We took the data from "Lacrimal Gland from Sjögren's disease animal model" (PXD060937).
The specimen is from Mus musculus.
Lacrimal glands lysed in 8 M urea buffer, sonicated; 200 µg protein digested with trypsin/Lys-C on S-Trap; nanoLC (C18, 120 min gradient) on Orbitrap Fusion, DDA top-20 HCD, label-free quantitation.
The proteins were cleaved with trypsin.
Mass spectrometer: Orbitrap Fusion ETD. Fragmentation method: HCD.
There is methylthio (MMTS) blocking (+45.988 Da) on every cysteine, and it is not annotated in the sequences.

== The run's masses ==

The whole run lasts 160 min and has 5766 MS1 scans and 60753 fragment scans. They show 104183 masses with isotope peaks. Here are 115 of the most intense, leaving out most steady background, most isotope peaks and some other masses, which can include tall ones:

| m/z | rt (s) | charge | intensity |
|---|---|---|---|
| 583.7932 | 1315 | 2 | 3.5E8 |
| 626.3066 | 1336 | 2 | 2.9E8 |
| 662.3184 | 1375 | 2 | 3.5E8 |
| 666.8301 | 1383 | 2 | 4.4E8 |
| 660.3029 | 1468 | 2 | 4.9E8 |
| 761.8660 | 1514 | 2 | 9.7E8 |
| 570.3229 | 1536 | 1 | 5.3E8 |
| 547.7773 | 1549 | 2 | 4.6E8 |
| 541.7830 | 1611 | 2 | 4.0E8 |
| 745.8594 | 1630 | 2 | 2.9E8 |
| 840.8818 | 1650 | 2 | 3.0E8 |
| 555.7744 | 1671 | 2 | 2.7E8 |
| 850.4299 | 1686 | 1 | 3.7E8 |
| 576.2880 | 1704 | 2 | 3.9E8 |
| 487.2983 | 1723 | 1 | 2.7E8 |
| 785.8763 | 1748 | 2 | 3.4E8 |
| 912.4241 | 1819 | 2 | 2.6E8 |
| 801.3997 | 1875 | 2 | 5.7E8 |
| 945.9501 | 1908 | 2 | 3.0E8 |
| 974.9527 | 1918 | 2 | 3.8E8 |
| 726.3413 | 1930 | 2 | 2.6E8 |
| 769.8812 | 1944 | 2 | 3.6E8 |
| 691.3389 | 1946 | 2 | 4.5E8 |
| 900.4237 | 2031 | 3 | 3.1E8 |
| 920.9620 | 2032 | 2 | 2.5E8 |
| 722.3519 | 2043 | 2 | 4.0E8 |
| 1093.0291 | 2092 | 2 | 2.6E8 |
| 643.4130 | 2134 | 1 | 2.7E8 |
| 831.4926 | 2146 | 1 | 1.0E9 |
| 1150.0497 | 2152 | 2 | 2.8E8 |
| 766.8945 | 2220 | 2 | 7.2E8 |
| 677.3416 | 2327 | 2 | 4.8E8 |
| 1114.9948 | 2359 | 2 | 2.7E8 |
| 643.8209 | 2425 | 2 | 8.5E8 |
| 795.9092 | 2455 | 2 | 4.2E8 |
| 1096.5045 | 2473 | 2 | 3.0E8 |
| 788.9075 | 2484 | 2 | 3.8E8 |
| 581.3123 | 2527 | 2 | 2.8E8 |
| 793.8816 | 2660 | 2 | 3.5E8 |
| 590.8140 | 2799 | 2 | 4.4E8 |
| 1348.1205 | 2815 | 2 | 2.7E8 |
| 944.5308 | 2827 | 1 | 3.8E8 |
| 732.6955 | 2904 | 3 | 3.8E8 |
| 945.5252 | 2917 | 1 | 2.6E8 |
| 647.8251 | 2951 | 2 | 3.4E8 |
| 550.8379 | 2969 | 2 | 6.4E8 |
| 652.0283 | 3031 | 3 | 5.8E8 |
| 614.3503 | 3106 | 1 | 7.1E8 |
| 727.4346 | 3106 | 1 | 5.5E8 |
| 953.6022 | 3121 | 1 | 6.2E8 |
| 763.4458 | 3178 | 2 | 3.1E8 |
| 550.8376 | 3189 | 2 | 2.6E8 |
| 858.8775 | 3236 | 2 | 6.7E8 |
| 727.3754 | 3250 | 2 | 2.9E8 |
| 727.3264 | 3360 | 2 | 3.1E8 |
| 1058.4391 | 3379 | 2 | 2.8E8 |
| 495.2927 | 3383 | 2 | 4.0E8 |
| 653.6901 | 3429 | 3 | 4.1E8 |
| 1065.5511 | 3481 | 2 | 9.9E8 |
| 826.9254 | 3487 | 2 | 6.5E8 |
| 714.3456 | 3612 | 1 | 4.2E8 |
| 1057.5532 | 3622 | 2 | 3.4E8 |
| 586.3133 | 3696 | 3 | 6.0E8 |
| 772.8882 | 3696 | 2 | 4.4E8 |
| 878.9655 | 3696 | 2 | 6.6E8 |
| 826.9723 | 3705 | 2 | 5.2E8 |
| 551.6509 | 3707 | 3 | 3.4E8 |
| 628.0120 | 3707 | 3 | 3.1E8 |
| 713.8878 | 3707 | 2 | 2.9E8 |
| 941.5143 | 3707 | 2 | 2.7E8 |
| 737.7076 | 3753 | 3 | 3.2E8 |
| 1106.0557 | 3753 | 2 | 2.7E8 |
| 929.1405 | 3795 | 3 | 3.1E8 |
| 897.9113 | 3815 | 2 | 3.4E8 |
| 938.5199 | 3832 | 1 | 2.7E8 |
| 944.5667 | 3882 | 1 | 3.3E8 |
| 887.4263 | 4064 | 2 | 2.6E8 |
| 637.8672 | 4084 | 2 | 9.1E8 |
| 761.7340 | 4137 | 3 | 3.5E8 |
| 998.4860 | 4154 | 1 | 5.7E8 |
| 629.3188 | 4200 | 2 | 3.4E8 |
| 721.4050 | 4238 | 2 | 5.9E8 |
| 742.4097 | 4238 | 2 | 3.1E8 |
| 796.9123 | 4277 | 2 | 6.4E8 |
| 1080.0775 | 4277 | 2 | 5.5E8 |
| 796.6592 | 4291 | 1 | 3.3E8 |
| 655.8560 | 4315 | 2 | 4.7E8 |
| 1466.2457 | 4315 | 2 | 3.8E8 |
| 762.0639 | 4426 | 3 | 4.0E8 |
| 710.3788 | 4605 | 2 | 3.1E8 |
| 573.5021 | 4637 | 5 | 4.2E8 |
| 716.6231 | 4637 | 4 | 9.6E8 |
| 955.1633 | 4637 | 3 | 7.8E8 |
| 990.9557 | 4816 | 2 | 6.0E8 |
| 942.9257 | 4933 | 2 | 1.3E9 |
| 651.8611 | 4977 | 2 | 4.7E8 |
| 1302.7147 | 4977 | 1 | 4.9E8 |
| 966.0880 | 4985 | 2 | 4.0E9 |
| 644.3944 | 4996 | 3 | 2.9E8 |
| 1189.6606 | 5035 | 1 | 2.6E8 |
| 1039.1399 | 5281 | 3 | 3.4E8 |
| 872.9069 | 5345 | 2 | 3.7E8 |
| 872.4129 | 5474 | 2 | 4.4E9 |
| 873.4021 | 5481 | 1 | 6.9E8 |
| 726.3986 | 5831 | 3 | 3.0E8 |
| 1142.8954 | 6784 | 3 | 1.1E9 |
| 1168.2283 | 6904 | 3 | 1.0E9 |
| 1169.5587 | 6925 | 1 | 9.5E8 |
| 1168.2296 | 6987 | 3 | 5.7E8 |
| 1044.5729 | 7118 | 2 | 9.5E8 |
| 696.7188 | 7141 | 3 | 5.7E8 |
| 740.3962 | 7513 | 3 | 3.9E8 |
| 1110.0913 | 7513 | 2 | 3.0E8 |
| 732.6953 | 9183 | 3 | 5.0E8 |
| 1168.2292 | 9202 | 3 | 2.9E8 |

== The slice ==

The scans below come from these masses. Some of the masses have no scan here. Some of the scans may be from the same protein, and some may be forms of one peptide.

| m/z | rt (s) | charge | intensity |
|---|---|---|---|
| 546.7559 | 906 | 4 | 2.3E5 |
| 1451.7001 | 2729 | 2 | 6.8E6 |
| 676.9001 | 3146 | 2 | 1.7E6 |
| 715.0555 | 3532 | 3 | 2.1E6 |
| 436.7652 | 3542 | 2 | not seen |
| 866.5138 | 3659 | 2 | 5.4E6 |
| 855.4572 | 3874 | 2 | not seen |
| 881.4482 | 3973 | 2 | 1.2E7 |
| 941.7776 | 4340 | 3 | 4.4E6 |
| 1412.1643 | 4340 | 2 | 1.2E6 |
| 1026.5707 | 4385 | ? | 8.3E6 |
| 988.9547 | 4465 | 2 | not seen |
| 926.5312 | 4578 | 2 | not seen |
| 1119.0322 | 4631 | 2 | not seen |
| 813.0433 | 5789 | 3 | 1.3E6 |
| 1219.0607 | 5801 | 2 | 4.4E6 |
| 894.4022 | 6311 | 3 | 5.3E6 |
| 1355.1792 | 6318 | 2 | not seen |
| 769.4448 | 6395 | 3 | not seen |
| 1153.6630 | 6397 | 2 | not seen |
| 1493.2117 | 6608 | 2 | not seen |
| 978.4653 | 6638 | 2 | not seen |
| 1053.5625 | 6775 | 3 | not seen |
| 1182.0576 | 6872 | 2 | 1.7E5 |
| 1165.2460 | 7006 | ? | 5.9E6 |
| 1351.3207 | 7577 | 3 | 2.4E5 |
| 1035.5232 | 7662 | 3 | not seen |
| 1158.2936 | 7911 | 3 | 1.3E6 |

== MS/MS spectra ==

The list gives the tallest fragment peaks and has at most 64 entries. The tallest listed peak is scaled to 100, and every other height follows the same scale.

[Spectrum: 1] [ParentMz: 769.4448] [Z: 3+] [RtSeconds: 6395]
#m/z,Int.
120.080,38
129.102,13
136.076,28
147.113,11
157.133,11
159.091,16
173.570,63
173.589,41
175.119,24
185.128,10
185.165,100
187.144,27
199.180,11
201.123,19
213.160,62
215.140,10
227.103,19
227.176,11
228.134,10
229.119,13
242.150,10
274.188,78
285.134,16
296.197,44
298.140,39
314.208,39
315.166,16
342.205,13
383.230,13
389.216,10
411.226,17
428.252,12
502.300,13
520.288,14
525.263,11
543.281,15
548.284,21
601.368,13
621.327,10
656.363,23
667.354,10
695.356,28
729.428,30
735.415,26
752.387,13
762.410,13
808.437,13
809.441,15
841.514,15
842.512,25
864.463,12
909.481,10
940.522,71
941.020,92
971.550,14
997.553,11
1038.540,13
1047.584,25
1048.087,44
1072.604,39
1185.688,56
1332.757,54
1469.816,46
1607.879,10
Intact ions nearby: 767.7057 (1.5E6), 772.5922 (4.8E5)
Ranked matches: {"LVTLPEAIHFLTEIQVLDVR": 0.99}
Source protein: Protein flightless-1 homolog (Flii, Q9JJ28)
Fragment assignments: immonium F = 120.080, AI-CO internal = 157.133, y1 = 175.119, AI internal = 185.128, a2 = 185.165, TL-CO internal = 187.144, VT internal = 201.123, b2 = 213.160, TL internal = 215.140, PE internal = 227.103, QV internal = 228.134, LD internal = 229.119, IQ internal = 242.150, y2 = 274.188, HF internal = 285.134, b3-H2O = 296.197, PEA internal = 298.140, b3 = 314.208, y3 = 389.216, LPEA internal = 411.226, y4 = 502.300, PEAIH internal = 548.284, y5 = 601.368, PEAIHF internal = 695.356, y6 = 729.428, y12++ = 735.415, y7 = 842.512, y16++ = 940.522, y16++ iso1 = 941.020, y8 = 971.550, y18++ = 1047.584, y18++ iso1 = 1048.087, y9 = 1072.604, y10 = 1185.688, y11 = 1332.757, y12 = 1469.816

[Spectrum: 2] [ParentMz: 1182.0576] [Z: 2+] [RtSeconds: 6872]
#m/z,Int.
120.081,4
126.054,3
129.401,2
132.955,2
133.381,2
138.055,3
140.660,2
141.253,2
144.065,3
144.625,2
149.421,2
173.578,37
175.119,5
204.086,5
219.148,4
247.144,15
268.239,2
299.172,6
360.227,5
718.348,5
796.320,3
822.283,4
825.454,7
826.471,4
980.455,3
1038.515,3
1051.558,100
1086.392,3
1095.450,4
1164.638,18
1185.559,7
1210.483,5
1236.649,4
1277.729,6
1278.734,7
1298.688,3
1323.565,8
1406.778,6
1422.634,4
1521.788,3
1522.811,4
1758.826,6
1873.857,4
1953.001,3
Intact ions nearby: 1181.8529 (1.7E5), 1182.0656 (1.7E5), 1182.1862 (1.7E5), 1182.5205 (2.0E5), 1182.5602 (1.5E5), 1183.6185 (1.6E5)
Ranked matches: {"VFIMDSCDELIPEYLNFIR": 0.99}
Source protein: Heat shock protein HSP 90-beta (Hsp90ab1, P11499)
Fragment assignments: immonium F = 120.081, y1 = 175.119, a2 = 219.148, b2 = 247.144, b3 = 360.227, y6 = 825.454, y8 = 1051.558, b9 = 1086.392, y9 = 1164.638, y10 = 1277.729, y10 iso1 = 1278.734, y11 = 1406.778, y12 = 1521.788

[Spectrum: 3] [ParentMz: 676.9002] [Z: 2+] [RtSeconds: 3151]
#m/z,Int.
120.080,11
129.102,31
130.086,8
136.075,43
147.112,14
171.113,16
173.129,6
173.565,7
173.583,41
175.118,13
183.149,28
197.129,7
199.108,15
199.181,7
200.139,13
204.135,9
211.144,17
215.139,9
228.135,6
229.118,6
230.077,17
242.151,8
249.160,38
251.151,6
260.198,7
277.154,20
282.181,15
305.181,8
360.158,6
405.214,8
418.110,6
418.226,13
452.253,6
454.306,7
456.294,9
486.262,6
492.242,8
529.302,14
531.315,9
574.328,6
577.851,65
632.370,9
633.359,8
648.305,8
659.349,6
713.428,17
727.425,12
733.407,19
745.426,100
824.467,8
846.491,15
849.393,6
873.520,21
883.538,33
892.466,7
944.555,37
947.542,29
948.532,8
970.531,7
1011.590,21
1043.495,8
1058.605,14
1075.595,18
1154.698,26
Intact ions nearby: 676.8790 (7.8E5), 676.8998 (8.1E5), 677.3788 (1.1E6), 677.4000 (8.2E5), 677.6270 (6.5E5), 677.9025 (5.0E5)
Ranked matches: {"PTPIAKPPVFTGK": 0.99}
Source protein: Lipoamide acyltransferase component of branched-chain alpha-keto acid dehydrogenase complex, mitochondrial (Dbt, P53395)
Fragment assignments: immonium F = 120.080, y1-H2O = 129.102, y1-NH3 = 130.086, y1 = 147.112, a2 = 171.113, b2 = 199.108, y2 = 204.135, PIA internal = 282.181, y3 = 305.181, VFTG internal = 405.214, y4 = 452.253, y11++ = 577.851, y7-H2O = 727.425, y7 = 745.426, y8 = 873.520, b9-H2O = 883.538, y9 = 944.555, y11 = 1154.698

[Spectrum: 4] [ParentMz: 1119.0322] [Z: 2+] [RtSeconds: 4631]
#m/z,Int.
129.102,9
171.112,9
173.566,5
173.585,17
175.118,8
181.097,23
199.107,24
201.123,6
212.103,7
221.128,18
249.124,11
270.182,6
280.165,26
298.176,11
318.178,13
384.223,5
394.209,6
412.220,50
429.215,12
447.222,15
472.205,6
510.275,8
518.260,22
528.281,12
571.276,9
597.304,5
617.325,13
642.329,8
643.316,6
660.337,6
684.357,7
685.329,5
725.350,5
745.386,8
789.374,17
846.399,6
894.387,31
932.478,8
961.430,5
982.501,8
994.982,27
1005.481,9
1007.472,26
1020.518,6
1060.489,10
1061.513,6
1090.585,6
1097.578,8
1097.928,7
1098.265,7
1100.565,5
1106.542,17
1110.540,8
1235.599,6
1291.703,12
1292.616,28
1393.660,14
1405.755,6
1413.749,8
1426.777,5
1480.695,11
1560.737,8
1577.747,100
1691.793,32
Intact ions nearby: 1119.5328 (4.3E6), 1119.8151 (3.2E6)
Ranked matches: {"TFPTVNPSTGEVICQVAEGNK": 0.99}
Source protein: Aldehyde dehydrogenase, mitochondrial (Aldh2, P47738)
Fragment assignments: y1-H2O = 129.102, VA internal = 171.112, PT-H2O internal = 181.097, PT internal = 199.107, TV internal = 201.123, NP internal = 212.103, a2 = 221.128, b2 = 249.124, PTV-H2O internal = 280.165, PTV internal = 298.176, y3 = 318.178, PTVN internal = 412.220, b4-H2O = 429.215, b4 = 447.222, PSTGE internal = 472.205, y5 = 518.260, b5-H2O = 528.281, PSTGEV internal = 571.276, y6 = 617.325, b6-H2O = 642.329, b6-NH3 = 643.316, b6 = 660.337, y7 = 745.386, y15++ = 789.374, y16++ = 846.399, y8 = 894.387, y19++ = 994.982, y9 = 1007.472, y10 = 1106.542, p-NH3++ = 1110.540, y11 = 1235.599, y12 = 1292.616, y13 = 1393.660, y14 = 1480.695, y15-NH3 = 1560.737, y15 = 1577.747, y16 = 1691.793

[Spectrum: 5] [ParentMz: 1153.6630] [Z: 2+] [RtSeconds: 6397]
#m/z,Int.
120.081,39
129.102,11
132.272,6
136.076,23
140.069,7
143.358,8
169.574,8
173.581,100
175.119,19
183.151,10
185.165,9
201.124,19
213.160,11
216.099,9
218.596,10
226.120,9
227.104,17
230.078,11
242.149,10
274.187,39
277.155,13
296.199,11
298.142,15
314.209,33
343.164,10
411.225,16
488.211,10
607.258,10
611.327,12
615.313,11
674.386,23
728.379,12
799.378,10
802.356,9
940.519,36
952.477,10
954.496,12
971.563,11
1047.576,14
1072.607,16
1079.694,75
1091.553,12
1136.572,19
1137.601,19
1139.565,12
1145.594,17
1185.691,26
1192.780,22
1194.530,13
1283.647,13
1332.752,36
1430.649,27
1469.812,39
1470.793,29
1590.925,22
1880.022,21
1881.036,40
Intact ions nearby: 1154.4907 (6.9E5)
Same neutral mass as scan 1, at another charge and at about the same time. Shared peaks include that scan's y2, y8, y9, y10, y11, y12, y16++ and y18++.
Ranked matches: {"LVTLPEAIHFLTEIQVLDVR": 0.99}
Source protein: Protein flightless-1 homolog (Flii, Q9JJ28)
Fragment assignments: immonium F = 120.081, y1 = 175.119, a2 = 185.165, b2 = 213.160, y2 = 274.187, b3-H2O = 296.199, PEA internal = 298.142, b3 = 314.209, LPEA internal = 411.225, y16++ = 940.519, y8 = 971.563, y18++ = 1047.576, y9 = 1072.607, y10 = 1185.691, y11 = 1332.752, y12 = 1469.812, y16 = 1880.022, y16 iso1 = 1881.036

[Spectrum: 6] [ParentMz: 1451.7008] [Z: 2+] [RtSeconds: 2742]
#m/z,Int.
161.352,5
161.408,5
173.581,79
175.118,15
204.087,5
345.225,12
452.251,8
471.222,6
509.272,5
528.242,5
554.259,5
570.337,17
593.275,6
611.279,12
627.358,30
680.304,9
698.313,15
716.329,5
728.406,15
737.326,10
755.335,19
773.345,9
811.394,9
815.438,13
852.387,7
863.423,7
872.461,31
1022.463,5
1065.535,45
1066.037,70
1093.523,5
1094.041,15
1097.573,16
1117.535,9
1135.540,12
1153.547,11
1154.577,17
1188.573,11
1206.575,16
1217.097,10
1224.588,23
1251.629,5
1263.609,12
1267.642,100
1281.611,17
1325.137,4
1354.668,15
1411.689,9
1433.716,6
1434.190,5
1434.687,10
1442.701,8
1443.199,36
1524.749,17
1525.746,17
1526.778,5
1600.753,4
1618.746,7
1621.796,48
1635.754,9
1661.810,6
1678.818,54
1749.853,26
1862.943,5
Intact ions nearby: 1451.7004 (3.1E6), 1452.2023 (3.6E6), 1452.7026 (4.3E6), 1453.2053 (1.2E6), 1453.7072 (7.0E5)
Ranked matches: no peptide assigned

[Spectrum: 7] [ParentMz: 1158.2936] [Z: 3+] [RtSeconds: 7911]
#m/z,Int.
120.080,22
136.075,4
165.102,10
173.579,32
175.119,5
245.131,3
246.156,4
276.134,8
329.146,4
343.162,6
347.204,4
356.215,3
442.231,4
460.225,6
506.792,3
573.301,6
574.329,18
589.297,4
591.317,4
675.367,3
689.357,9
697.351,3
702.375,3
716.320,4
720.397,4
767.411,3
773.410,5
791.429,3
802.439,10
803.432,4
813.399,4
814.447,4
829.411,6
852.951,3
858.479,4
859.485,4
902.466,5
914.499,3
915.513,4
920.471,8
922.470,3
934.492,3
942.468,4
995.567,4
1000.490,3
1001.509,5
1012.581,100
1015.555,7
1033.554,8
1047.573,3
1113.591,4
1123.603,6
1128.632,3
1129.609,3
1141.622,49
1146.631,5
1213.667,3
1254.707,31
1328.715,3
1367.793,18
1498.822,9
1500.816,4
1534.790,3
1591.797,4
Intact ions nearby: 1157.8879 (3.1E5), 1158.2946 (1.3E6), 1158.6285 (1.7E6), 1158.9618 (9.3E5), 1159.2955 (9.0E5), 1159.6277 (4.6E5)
Ranked matches: {"VTSTAFLAELLSSNVVNDLMLLEPLLDNLTAR": 0.99}
Source protein: Maestro heat-like repeat-containing protein family member 1 (Mroh1, E0CZ22)
Fragment assignments: immonium F = 120.080, y3-H2O++ = 165.102, y1 = 175.119, LM internal = 245.131, y2 = 246.156, VND internal = 329.146, NDL internal = 343.162, y3 = 347.204, ELL internal = 356.215, b5-H2O = 442.231, y9++ = 506.792, y5 = 574.329, b6-H2O = 589.297, y6 = 689.357, b7-H2O = 702.375, b7 = 720.397, b8-H2O = 773.410, b8 = 791.429, y7 = 802.439, b9-H2O = 902.466, y8 = 915.513, b9 = 920.471, y9 = 1012.581, b10-H2O = 1015.555, b10 = 1033.554, y10-H2O = 1123.603, b11-H2O = 1128.632, y10 = 1141.622, b11 = 1146.631, y11 = 1254.707, y12 = 1367.793, y13 = 1498.822

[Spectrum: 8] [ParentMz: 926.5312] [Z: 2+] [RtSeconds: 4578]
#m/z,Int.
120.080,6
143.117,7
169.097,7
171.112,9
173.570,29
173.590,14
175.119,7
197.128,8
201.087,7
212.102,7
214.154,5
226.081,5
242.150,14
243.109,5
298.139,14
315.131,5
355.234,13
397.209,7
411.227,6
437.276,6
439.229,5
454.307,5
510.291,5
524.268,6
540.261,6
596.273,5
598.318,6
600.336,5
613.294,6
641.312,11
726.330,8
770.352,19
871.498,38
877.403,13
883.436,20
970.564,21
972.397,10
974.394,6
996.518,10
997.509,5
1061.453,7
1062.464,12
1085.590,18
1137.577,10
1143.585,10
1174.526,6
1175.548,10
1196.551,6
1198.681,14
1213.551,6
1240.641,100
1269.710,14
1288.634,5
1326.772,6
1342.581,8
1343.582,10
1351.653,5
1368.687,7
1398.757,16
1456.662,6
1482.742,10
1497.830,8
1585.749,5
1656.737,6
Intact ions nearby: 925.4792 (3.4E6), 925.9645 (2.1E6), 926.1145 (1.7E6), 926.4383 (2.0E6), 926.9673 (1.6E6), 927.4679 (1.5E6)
Ranked matches: {"QLLVEAIDVPVGTATLGR": 0.98}
Source protein: Integrin beta-4 (Itgb4, A2A863)
Fragment assignments: y1 = 175.119, a2 = 214.154, b2 = 242.150, b3 = 355.234, DVPV internal = 411.227, b4-NH3 = 437.276, b4 = 454.307, y6-H2O = 600.336, y9 = 871.498, y10 = 970.564, y11 = 1085.590, y12 = 1198.681, y13 = 1269.710, y14 = 1398.757, y15 = 1497.830
Likely interfering peptide: AVAENQPFLIEAMTYR [z=2] - b2 = 171.112, y3 = 439.229, b6 = 613.294, y6 = 770.352, y7 = 883.436, y8 = 996.518, y9 = 1143.585, y10 = 1240.641, y11 = 1368.687, y12 = 1482.742

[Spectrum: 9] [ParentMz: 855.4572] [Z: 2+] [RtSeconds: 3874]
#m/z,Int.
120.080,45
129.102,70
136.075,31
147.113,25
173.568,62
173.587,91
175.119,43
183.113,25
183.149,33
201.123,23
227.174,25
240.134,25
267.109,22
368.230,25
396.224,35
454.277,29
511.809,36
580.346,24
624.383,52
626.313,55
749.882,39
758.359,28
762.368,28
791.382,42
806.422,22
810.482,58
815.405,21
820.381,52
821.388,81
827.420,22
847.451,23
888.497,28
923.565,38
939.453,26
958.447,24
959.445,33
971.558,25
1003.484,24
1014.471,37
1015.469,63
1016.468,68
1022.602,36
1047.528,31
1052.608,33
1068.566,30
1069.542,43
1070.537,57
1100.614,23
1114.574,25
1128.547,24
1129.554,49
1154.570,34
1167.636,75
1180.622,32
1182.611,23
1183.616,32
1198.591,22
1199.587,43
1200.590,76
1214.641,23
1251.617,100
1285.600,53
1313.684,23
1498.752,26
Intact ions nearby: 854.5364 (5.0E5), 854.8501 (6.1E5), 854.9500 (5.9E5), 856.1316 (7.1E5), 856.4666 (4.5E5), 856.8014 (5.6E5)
Ranked matches: {"IDSNLDELSVGLGHLK": 0.85}
Source protein: Synaptosomal-associated protein 29 (Snap29, Q9ERB0)
Fragment assignments: y1-H2O = 129.102, y1 = 147.113, a2 = 201.123, y4 = 454.277, y6 = 624.383, y8 = 810.482, y9 = 923.565, y10 = 1052.608, y11 = 1167.636

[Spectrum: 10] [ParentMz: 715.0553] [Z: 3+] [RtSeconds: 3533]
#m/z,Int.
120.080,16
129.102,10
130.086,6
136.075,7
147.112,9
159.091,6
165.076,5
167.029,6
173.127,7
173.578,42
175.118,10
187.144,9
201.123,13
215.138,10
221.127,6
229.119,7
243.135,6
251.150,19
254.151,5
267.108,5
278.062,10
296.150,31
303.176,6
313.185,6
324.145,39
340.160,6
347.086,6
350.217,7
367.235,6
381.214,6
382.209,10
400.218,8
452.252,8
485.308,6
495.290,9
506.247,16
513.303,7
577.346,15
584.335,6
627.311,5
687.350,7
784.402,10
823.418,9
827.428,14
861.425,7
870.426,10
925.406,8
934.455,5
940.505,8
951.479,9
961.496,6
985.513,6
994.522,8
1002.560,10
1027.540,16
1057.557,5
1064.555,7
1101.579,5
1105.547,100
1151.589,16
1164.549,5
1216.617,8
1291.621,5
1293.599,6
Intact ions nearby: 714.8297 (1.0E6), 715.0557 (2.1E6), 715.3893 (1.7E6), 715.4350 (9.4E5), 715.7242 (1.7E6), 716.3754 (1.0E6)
Ranked matches: {"LHVVGAPGGQSLSLSLDDLHK": 0.90}
Source protein: Sulfite oxidase, mitochondrial (Suox, Q8R086)
Fragment assignments: y1-H2O = 129.102, y1-NH3 = 130.086, y1 = 147.112, b2 = 251.150, b3 = 350.217, b6 = 577.346, y5 = 627.311, y7 = 827.428, y8 = 940.505, b11-H2O = 985.513, y9 = 1027.540

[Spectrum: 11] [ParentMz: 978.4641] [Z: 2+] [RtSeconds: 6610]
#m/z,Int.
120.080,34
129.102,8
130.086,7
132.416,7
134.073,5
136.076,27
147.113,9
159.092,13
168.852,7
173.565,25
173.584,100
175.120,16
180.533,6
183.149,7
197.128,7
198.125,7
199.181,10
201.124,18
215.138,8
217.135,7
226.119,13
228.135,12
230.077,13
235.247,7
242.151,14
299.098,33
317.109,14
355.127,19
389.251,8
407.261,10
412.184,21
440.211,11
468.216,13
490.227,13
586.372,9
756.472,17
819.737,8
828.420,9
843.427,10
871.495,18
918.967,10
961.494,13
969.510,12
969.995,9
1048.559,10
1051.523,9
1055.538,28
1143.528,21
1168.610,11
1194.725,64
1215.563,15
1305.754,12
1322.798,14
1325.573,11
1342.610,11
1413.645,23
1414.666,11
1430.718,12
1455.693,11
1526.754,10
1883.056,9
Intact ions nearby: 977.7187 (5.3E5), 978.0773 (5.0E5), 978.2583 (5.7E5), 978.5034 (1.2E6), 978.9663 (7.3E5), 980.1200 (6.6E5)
Ranked matches: {"DNSIIAQATSAAEAFCAVK": 0.90}
Source protein: Interferon gamma inducible protein 47 (Ifi47, Q99M59)
Fragment assignments: immonium F = 120.080, y1-H2O = 129.102, y1-NH3 = 130.086, y1 = 147.113, b2 = 230.077, b3-H2O = 299.098, b3 = 317.109, b4-H2O = 412.184, y13-NH3 = 1325.573, y13 = 1342.610, y14 = 1413.645

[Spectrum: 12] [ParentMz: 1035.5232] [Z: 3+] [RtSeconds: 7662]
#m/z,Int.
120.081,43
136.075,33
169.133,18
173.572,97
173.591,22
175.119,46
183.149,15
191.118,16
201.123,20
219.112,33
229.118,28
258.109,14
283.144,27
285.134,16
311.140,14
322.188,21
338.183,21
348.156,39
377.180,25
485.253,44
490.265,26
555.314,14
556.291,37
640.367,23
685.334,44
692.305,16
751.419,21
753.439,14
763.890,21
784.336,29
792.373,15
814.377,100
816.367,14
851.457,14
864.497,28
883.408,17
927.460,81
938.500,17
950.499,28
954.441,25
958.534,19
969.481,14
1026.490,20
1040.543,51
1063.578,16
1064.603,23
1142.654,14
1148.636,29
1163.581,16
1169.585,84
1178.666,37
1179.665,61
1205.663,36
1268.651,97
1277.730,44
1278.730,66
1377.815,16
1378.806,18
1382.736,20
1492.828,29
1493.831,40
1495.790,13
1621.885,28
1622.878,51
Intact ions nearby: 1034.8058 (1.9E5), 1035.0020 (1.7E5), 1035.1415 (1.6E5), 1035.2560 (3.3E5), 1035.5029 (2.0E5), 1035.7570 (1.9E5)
Ranked matches: {"YFPVSSLGVLQEDSSNIVELLEEAFYR": 0.99}
Source protein: Integrin beta-4 (Itgb4, A2A863)
Fragment assignments: immonium F = 120.081, immonium Y = 136.075, y1 = 175.119, a2 = 283.144, b2 = 311.140, y2 = 338.183, EAF internal = 348.156, y3 = 485.253, y4 = 556.291, y5 = 685.334, y6 = 814.377, y7 = 927.460, b9 = 950.499, y8 = 1040.543, b10 = 1063.578, y9 = 1169.585, y10 = 1268.651, y12 = 1495.790

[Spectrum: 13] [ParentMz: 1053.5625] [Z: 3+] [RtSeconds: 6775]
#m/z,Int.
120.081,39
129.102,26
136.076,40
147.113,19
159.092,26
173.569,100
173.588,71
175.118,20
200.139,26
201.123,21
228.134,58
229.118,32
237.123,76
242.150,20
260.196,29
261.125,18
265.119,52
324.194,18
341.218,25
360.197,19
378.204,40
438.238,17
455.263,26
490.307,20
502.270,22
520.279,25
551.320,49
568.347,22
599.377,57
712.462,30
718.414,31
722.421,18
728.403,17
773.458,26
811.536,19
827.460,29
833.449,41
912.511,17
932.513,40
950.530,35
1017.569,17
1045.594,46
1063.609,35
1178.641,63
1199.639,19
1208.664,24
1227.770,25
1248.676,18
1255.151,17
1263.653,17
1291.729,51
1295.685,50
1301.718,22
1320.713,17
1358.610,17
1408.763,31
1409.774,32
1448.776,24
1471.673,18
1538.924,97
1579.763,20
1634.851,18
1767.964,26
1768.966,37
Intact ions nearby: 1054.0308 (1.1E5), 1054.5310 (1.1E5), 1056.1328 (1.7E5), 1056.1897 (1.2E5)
Ranked matches: {"TYLAALETLDN[+0.9840]GKPYVISYLVDLDMVLK": 0.50, "TYLAALETLDNGKPYVISYLVDLDMVLK as its M+1 isotope": 0.40}
The 1 Da shift has two readings: isotope or deamidation.
Source protein: Aldehyde dehydrogenase, mitochondrial (Aldh2, P47738)
Fragment assignments for the leading candidate: y1-H2O = 129.102, immonium Y = 136.076, y1 = 147.113, a2 = 237.123, y2 = 260.196, b2 = 265.119, b3-H2O = 360.197, b3 = 378.204, y4 = 490.307, b5-H2O = 502.270, b5 = 520.279, y6 = 718.414, y14-NH3++ = 827.460, y7 = 833.449, y8 = 932.513, y9 = 1045.594, y10 = 1208.664, y22-NH3++ = 1255.151, y22++ = 1263.653, y11 = 1295.685, y12 = 1408.763, y12 iso1 = 1409.774, y15 = 1767.964, y15 iso1 = 1768.966

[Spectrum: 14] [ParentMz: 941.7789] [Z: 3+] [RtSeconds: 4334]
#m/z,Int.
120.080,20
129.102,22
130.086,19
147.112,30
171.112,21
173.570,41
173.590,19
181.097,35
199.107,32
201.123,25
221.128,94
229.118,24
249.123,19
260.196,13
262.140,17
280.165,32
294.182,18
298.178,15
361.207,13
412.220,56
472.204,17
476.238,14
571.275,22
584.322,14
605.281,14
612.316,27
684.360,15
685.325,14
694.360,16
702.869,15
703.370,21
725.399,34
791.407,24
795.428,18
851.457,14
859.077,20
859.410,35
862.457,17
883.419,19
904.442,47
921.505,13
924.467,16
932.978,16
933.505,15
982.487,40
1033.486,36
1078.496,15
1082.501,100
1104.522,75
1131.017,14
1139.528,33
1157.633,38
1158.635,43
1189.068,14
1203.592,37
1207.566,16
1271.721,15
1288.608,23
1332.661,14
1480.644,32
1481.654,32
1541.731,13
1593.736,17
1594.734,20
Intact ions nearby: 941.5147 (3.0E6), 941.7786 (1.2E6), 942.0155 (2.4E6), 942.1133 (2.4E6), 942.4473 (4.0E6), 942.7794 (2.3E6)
Compared with scan 4, this peptide measures about 586.27 Da heavier. Recurring here: that scan's b2. Moved by the same mass: that scan's y3 to 904.442 (y8 here), y5 to 1104.522 (y10 here), y6 to 1203.592 (y11 here), y8 to 1480.644 (y13 here), y9 to 1593.736 (y14 here).
Ranked matches: {"TFPTVNPSTGEVICQVAEGNKEDVDK": 0.99}
Source protein: Aldehyde dehydrogenase, mitochondrial (Aldh2, P47738)
Fragment assignments: immonium F = 120.080, y1-H2O = 129.102, y1-NH3 = 130.086, y1 = 147.112, a2 = 221.128, b2 = 249.123, y2 = 262.140, PTV-H2O internal = 280.165, PTV internal = 298.178, y3 = 361.207, PTVN internal = 412.220, PSTGE internal = 472.204, y4 = 476.238, PSTGEV internal = 571.275, y5 = 605.281, y24+++ = 859.077, y24+++ iso1 = 859.410, y8 = 904.442, y9 = 1033.486, y20++ = 1082.501, y10 = 1104.522, y21-NH3++ = 1131.017, y21++ = 1139.528, y22++ = 1189.068, y11 = 1203.592, y13 = 1480.644, y13 iso1 = 1481.654, y14 = 1593.736, y14 iso1 = 1594.734
Likely interfering peptide: VFVEHIHVLENSLAFK [z=2] - y2 = 294.182, b5 = 612.316, b6 = 725.399, b7 = 862.457, y8 = 921.505, y10 = 1157.633

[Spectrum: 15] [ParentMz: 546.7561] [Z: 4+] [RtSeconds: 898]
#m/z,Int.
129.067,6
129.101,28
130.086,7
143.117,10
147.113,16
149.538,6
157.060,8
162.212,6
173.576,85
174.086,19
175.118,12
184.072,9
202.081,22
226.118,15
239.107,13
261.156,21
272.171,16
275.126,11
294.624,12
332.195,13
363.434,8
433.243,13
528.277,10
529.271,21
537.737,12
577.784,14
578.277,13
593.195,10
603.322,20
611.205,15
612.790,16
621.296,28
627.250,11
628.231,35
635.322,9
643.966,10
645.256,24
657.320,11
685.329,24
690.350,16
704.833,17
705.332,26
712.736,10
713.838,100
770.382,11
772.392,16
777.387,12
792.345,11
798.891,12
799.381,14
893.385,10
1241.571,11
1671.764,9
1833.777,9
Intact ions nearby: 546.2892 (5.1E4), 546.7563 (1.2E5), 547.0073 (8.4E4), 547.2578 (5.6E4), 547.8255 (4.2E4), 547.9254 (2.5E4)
Ranked matches: {"NSGSNQGLGGASGSHTHTTTANK": 0.99}
Source protein: SH3 domain-binding protein 1 (Sh3bp1, P55194)
Fragment assignments: GA internal = 129.067, y1-H2O = 129.101, y1-NH3 = 130.086, y1 = 147.113, a2 = 174.086, b2-H2O = 184.072, b2 = 202.081, y2 = 261.156, y3 = 332.195, y4 = 433.243, y11++ = 577.784, y12-NH3++ = 612.790, y12++ = 621.296, b7-H2O = 627.250, b7-NH3 = 628.231, b7 = 645.256, y14++ = 685.329, y15-H2O++ = 704.833, y15-NH3++ = 705.332, y15++ = 713.838, y16++ = 770.382, y7 = 772.392, y17++ = 798.891, y12 = 1241.571

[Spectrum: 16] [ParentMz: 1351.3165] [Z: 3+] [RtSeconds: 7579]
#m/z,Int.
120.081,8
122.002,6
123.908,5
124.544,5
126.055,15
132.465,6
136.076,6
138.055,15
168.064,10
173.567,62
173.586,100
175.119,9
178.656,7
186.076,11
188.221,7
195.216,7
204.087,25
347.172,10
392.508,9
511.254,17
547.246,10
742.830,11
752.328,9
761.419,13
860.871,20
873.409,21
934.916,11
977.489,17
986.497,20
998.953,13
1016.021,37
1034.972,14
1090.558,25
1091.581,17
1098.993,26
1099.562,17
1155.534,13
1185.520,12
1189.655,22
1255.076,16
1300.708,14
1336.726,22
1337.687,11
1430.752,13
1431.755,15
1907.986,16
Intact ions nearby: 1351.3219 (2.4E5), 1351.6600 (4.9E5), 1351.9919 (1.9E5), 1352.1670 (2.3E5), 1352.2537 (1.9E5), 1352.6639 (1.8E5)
Ranked matches: {"PEEVHHGEEEVETFAFQ[+0.9840]AEIAQLMSLIINTFYSNK": 0.50}
Source protein: Heat shock protein HSP 90-beta (Hsp90ab1, P11499), if the peptide is right
Fragment assignments: immonium F = 120.081, immonium Y = 136.076, y4 = 511.254, b13-H2O++ = 742.830, b15++ = 860.871, y7 = 873.409, y8 = 986.497, b17++ = 998.953, b19++ = 1098.993, y9 = 1099.562, b20++ = 1155.534, b22++ = 1255.076, y12 = 1430.752, y12 iso1 = 1431.755

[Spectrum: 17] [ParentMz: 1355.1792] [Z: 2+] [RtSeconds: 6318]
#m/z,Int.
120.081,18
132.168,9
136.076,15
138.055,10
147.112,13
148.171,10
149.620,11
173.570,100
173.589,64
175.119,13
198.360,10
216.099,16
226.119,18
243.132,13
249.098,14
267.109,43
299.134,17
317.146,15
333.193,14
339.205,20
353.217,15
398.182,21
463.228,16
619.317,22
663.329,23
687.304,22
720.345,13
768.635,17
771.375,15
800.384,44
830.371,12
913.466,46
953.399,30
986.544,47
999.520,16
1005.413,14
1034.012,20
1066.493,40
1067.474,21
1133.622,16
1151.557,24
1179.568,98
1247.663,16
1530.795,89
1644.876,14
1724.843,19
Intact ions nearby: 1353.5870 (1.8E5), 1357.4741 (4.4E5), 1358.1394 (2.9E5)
Ranked matches: {"HEPVGVCGQIIPWNFPLLMQAWK": 0.99}
Source protein: Aldehyde dehydrogenase, mitochondrial (Aldh2, P47738)
Fragment assignments: immonium F = 120.081, y1 = 147.112, b2-H2O = 249.098, b2 = 267.109, y2 = 333.193, PVGV internal = 353.217, PWN internal = 398.182, b4 = 463.228, b6 = 619.317, y5 = 663.329, b9 = 953.399, y8 = 986.544, y9 = 1133.622, b11 = 1179.568, y10 = 1247.663, y12 = 1530.795

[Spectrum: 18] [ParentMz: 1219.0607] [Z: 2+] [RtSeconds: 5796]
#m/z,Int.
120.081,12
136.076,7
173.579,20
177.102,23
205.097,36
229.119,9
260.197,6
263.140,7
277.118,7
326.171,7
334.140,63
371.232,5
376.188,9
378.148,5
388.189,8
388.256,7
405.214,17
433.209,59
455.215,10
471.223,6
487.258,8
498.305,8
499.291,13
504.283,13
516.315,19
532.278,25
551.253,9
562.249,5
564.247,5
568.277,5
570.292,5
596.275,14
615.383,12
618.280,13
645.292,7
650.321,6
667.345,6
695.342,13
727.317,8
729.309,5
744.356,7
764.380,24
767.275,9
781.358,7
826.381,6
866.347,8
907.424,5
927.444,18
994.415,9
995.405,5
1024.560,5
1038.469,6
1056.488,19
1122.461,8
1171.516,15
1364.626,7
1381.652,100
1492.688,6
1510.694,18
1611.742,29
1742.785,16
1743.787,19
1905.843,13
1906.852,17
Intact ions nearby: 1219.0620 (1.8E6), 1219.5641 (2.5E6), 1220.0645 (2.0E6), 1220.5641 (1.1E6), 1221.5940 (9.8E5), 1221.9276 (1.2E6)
Ranked matches: {"GFEVVYMTEPIDEYCVQQLK": 0.99}
Source protein: Heat shock protein HSP 90-beta (Hsp90ab1, P11499)
Fragment assignments: immonium F = 120.081, immonium Y = 136.076, a2 = 177.102, b2 = 205.097, EV internal = 229.119, y2 = 260.197, VY internal = 263.140, FE internal = 277.118, PID internal = 326.171, b3 = 334.140, y3-NH3 = 371.232, FEV internal = 376.188, y3 = 388.256, a4 = 405.214, b4 = 433.209, EPID internal = 455.215, y4-H2O = 498.305, y4-NH3 = 499.291, a5 = 504.283, y4 = 516.315, b5 = 532.278, y5 = 615.383, PIDEY internal = 618.280, a6 = 667.345, b6 = 695.342, y6 = 764.380, PIDEYC internal = 767.275, b7 = 826.381, b9-H2O = 1038.469, y9 = 1171.516, y11-NH3 = 1364.626, b12 = 1381.652, b13 = 1510.694, y13 = 1611.742, y14 = 1742.785, y14 iso1 = 1743.787, y15 = 1905.843, y15 iso1 = 1906.852

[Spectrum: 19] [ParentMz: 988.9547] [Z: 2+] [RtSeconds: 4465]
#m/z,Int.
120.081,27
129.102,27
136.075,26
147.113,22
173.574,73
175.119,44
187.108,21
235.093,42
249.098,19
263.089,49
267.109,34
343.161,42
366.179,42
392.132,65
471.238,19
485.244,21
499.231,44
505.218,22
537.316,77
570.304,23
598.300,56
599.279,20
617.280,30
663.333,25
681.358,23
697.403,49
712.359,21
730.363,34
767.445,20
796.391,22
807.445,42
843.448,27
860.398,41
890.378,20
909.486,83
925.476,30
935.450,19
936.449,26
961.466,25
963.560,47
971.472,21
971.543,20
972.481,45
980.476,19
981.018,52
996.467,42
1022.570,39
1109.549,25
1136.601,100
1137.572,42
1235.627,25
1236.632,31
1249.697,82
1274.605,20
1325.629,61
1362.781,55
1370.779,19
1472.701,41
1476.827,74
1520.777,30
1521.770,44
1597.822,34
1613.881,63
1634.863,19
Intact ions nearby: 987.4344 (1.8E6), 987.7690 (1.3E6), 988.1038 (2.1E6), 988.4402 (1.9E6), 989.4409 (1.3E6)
Ranked matches: {"CLELFSELAEDKENYK": 0.99}
Source protein: Heat shock protein HSP 90-beta (Hsp90ab1, P11499)
Fragment assignments: immonium F = 120.081, y1-H2O = 129.102, immonium Y = 136.075, y1 = 147.113, a2 = 235.093, b2 = 263.089, b3 = 392.132, b4 = 505.218, y5 = 681.358, y6 = 796.391, y8 = 996.467, y9 = 1109.549, y11 = 1325.629, y12 = 1472.701

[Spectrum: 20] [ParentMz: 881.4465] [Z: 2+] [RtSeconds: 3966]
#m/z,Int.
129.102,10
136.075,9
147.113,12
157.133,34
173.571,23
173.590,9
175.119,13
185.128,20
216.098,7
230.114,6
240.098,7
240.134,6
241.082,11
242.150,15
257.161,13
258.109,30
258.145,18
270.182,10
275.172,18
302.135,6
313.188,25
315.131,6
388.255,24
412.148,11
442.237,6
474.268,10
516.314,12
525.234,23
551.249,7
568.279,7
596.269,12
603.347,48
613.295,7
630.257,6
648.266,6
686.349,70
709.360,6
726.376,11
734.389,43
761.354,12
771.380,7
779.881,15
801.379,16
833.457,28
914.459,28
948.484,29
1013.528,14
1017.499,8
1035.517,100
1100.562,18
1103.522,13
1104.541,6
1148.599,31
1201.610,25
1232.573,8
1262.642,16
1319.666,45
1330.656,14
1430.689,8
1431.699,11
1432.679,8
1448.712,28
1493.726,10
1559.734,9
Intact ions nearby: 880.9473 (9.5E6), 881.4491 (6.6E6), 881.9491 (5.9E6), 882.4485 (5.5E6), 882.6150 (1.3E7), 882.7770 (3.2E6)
Ranked matches: {"ALQEGNLSDVMSQIQK as its M+1 isotope": 0.99}
Source protein: Interferon gamma inducible protein 47 (Ifi47, Q99M59)
Fragment assignments: y1-H2O = 129.102, y1 = 147.113, a2 = 157.133, b2 = 185.128, SQ internal = 216.098, QE-CO internal = 230.114, QE-H2O internal = 240.098, LQ internal = 242.150, y2-H2O = 257.161, QE internal = 258.109, y2-NH3 = 258.145, y2 = 275.172, SDV internal = 302.135, b3 = 313.188, QEG internal = 315.131, y3 = 388.255, y4 = 516.314, b6-NH3 = 596.269, y5 = 603.347, b6 = 613.295, b7-NH3 = 709.360, b7 = 726.376, y6 = 734.389, y14-H2O++ = 779.881, y7 = 833.457, y8 = 948.484, y9-H2O = 1017.499, y9 = 1035.517, y10 = 1148.599, y11 = 1262.642, y12 = 1319.666, y13-H2O = 1430.689, y13-H2O iso1 = 1431.699, y13 = 1448.712, y14-NH3 = 1559.734

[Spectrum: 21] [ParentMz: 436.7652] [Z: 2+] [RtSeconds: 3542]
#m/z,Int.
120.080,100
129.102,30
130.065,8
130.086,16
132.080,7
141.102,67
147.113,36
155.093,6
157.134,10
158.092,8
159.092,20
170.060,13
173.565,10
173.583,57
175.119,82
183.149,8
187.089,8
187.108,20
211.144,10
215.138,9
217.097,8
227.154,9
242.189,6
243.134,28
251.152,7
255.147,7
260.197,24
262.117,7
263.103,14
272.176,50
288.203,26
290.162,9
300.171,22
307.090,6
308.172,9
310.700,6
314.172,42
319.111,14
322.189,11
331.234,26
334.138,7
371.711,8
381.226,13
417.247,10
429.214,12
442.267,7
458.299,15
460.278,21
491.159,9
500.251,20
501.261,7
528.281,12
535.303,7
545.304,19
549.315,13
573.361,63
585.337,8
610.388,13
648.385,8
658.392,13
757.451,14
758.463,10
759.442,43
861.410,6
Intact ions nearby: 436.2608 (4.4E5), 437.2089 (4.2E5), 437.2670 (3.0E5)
Ranked matches: {"IWLEALK": 0.98}
Source protein: Interferon gamma inducible protein 47 (Ifi47, Q99M59)
Fragment assignments: y1-H2O = 129.102, y1-NH3 = 130.086, y1 = 147.113, immonium W = 159.092, y2 = 260.197, a2 = 272.176, b2 = 300.171, LEA internal = 314.172, y3 = 331.234, y6-NH3++ = 371.711, WLE internal = 429.214, y4-H2O = 442.267, y4 = 460.278, WLEA internal = 500.251, y5 = 573.361, y6 = 759.442
Likely interfering peptide: LGLHQVLQELR [z=3] - y1 = 175.119, y2 = 288.203, y3 = 417.247, y4 = 545.304, b5 = 549.315, b6 = 648.385, y5 = 658.392

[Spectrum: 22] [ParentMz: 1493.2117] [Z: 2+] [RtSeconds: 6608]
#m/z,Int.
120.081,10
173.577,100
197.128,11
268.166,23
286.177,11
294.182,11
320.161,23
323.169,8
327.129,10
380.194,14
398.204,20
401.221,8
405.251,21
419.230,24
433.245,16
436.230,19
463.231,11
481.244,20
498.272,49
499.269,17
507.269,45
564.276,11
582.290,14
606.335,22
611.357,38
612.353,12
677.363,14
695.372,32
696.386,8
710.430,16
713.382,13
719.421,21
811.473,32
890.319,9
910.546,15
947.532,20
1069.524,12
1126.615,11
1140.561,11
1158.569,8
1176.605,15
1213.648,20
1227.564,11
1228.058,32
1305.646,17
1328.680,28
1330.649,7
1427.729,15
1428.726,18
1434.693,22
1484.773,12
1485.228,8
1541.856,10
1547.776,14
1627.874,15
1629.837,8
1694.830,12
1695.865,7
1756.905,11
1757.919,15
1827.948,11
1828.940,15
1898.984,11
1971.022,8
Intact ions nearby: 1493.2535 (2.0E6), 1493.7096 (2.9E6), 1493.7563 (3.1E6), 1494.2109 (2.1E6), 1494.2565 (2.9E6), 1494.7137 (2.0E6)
Ranked matches: {"ITAFVPNDGCLNFIEENDEVLVAGFGR": 0.99}
Source protein: Small ribosomal subunit protein uS12 (Rps23, P62267)
Fragment assignments: immonium F = 120.081, b2-H2O = 197.128, b3-H2O = 268.166, b3 = 286.177, TAF internal = 320.161, PND internal = 327.129, a4 = 405.251, TAFV internal = 419.230, b4 = 433.245, y4 = 436.230, y5 = 507.269, y6 = 606.335, b6-H2O = 611.357, y7 = 719.421, y9 = 947.532, y11 = 1176.605, y22++ = 1227.564, y22++ iso1 = 1228.058, y12 = 1305.646, y13 = 1434.693, y14 = 1547.776, y15 = 1694.830
Likely interfering peptide: TGPAATTLSDTAAAESLVDSSEVTVIGFFK [z=2] - y2 = 294.182, b5 = 398.204, y4 = 498.272, b8 = 713.382, y7 = 811.473, y8 = 910.546, y10 = 1126.615, b13 = 1158.569, y11 = 1213.648, y12 = 1328.680, y16 = 1756.905, y17 = 1827.948, y18 = 1898.984

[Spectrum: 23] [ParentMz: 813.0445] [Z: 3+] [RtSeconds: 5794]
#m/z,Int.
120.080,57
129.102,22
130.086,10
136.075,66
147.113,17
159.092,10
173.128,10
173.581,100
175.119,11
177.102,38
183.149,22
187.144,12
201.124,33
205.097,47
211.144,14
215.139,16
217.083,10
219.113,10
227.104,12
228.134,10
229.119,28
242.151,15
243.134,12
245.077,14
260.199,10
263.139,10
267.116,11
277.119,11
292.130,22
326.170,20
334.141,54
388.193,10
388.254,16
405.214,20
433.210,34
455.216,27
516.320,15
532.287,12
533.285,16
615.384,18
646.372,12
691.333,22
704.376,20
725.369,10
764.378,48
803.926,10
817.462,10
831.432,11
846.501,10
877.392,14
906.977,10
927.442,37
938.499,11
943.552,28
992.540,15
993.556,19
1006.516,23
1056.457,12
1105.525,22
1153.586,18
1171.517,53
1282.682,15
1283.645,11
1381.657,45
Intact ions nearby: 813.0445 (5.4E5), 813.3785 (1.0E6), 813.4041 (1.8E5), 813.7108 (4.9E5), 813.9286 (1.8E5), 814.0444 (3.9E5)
Same neutral mass as scan 18, in a different charge state and at about the same time. Recurring here: scan 18's b5, b12, y2, y3, y4, y5, y6 and y9.
Ranked matches: {"GFEVVYMTEPIDEYCVQQLK": 0.99}
Source protein: Heat shock protein HSP 90-beta (Hsp90ab1, P11499)
Fragment assignments: immonium F = 120.080, y1-H2O = 129.102, y1-NH3 = 130.086, immonium Y = 136.075, y1 = 147.113, a2 = 177.102, PI-CO internal = 183.149, EV-CO internal = 201.124, b2 = 205.097, PI internal = 211.144, DE-CO internal = 217.083, EP internal = 227.104, VQ internal = 228.134, EV internal = 229.119, QL internal = 242.151, DE internal = 245.077, y2 = 260.199, VY internal = 263.139, FE internal = 277.119, PID internal = 326.170, b3 = 334.141, y3 = 388.254, a4 = 405.214, b4 = 433.210, EPID internal = 455.216, y4 = 516.320, b5 = 532.287, y5 = 615.384, y11++ = 691.333, y6 = 764.378, b8 = 927.442, b9 = 1056.457, y9 = 1171.517, b12 = 1381.657

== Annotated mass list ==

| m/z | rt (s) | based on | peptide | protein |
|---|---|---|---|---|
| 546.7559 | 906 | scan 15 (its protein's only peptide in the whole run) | NSGSNQGLGGASGSHTHTTTANK | Sh3bp1 (rests on one peptide) |
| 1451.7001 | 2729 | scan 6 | not assigned | - |
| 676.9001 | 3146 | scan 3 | PTPIAKPPVFTGK | Dbt |
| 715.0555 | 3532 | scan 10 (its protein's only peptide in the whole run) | LHVVGAPGGQSLSLSLDDLHK | Suox (rests on one peptide) |
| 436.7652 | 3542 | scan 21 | IWLEALK | Ifi47 |
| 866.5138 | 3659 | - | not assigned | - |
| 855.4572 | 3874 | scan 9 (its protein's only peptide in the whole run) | IDSNLDELSVGLGHLK | Snap29 (rests on one peptide) |
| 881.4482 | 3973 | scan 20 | ALQEGNLSDVMSQIQK as its M+1 isotope | Ifi47 |
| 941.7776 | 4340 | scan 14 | TFPTVNPSTGEVICQVAEGNKEDVDK | Aldh2 |
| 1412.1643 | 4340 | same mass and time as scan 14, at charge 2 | TFPTVNPSTGEVICQVAEGNKEDVDK | Aldh2 |
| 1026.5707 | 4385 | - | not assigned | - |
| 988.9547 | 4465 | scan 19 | CLELFSELAEDKENYK | Hsp90ab1 |
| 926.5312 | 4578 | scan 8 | QLLVEAIDVPVGTATLGR | Itgb4 |
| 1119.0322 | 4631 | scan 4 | TFPTVNPSTGEVICQVAEGNK | Aldh2 |
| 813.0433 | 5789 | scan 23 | GFEVVYMTEPIDEYCVQQLK | Hsp90ab1 |
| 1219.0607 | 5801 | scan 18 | GFEVVYMTEPIDEYCVQQLK | Hsp90ab1 |
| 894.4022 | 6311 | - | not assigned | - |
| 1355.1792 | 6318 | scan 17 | HEPVGVCGQIIPWNFPLLMQAWK | Aldh2 |
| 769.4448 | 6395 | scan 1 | LVTLPEAIHFLTEIQVLDVR | Flii |
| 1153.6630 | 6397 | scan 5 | LVTLPEAIHFLTEIQVLDVR | Flii |
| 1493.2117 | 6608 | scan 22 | ITAFVPNDGCLNFIEENDEVLVAGFGR | Rps23 |
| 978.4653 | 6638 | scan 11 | DNSIIAQATSAAEAFCAVK | Ifi47 |
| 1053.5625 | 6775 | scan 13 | TYLAALETLDN[+0.9840]GKPYVISYLVDLDMVLK (uncertain) | Aldh2 |
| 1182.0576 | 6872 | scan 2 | VFIMDSCDELIPEYLNFIR | Hsp90ab1 |
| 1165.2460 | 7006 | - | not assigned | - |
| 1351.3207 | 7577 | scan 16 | PEEVHHGEEEVETFAFQ[+0.9840]AEIAQLMSLIINTFYSNK (only a guess) | Hsp90ab1, if the peptide is right |
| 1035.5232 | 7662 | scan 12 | YFPVSSLGVLQEDSSNIVELLEEAFYR | Itgb4 |
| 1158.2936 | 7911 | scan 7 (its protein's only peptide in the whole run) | VTSTAFLAELLSSNVVNDLMLLEPLLDNLTAR | Mroh1 (rests on one peptide) |

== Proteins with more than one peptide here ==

- Scans 2, 18, 19 and 23: 3 peptides of Heat shock protein HSP 90-beta (Hsp90ab1, P11499). These scans cover residues 360-378, 412-427 and 507-526 of its 724 residues. Scan 16 may belong here too.
- Scans 4, 13, 14 and 17: 4 peptides of Aldehyde dehydrogenase, mitochondrial (Aldh2, P47738). These scans cover residues 55-80, 119-146 and 175-197 of its 519 residues.
- Scans 8 and 12: 2 peptides of Integrin beta-4 (Itgb4, A2A863). These scans cover residues 340-366 and 961-978 of its 1818 residues.
- Scans 11, 20 and 21: 3 peptides of Interferon gamma inducible protein 47 (Ifi47, Q99M59). These scans cover residues 50-65, 287-293 and 361-379 of its 420 residues.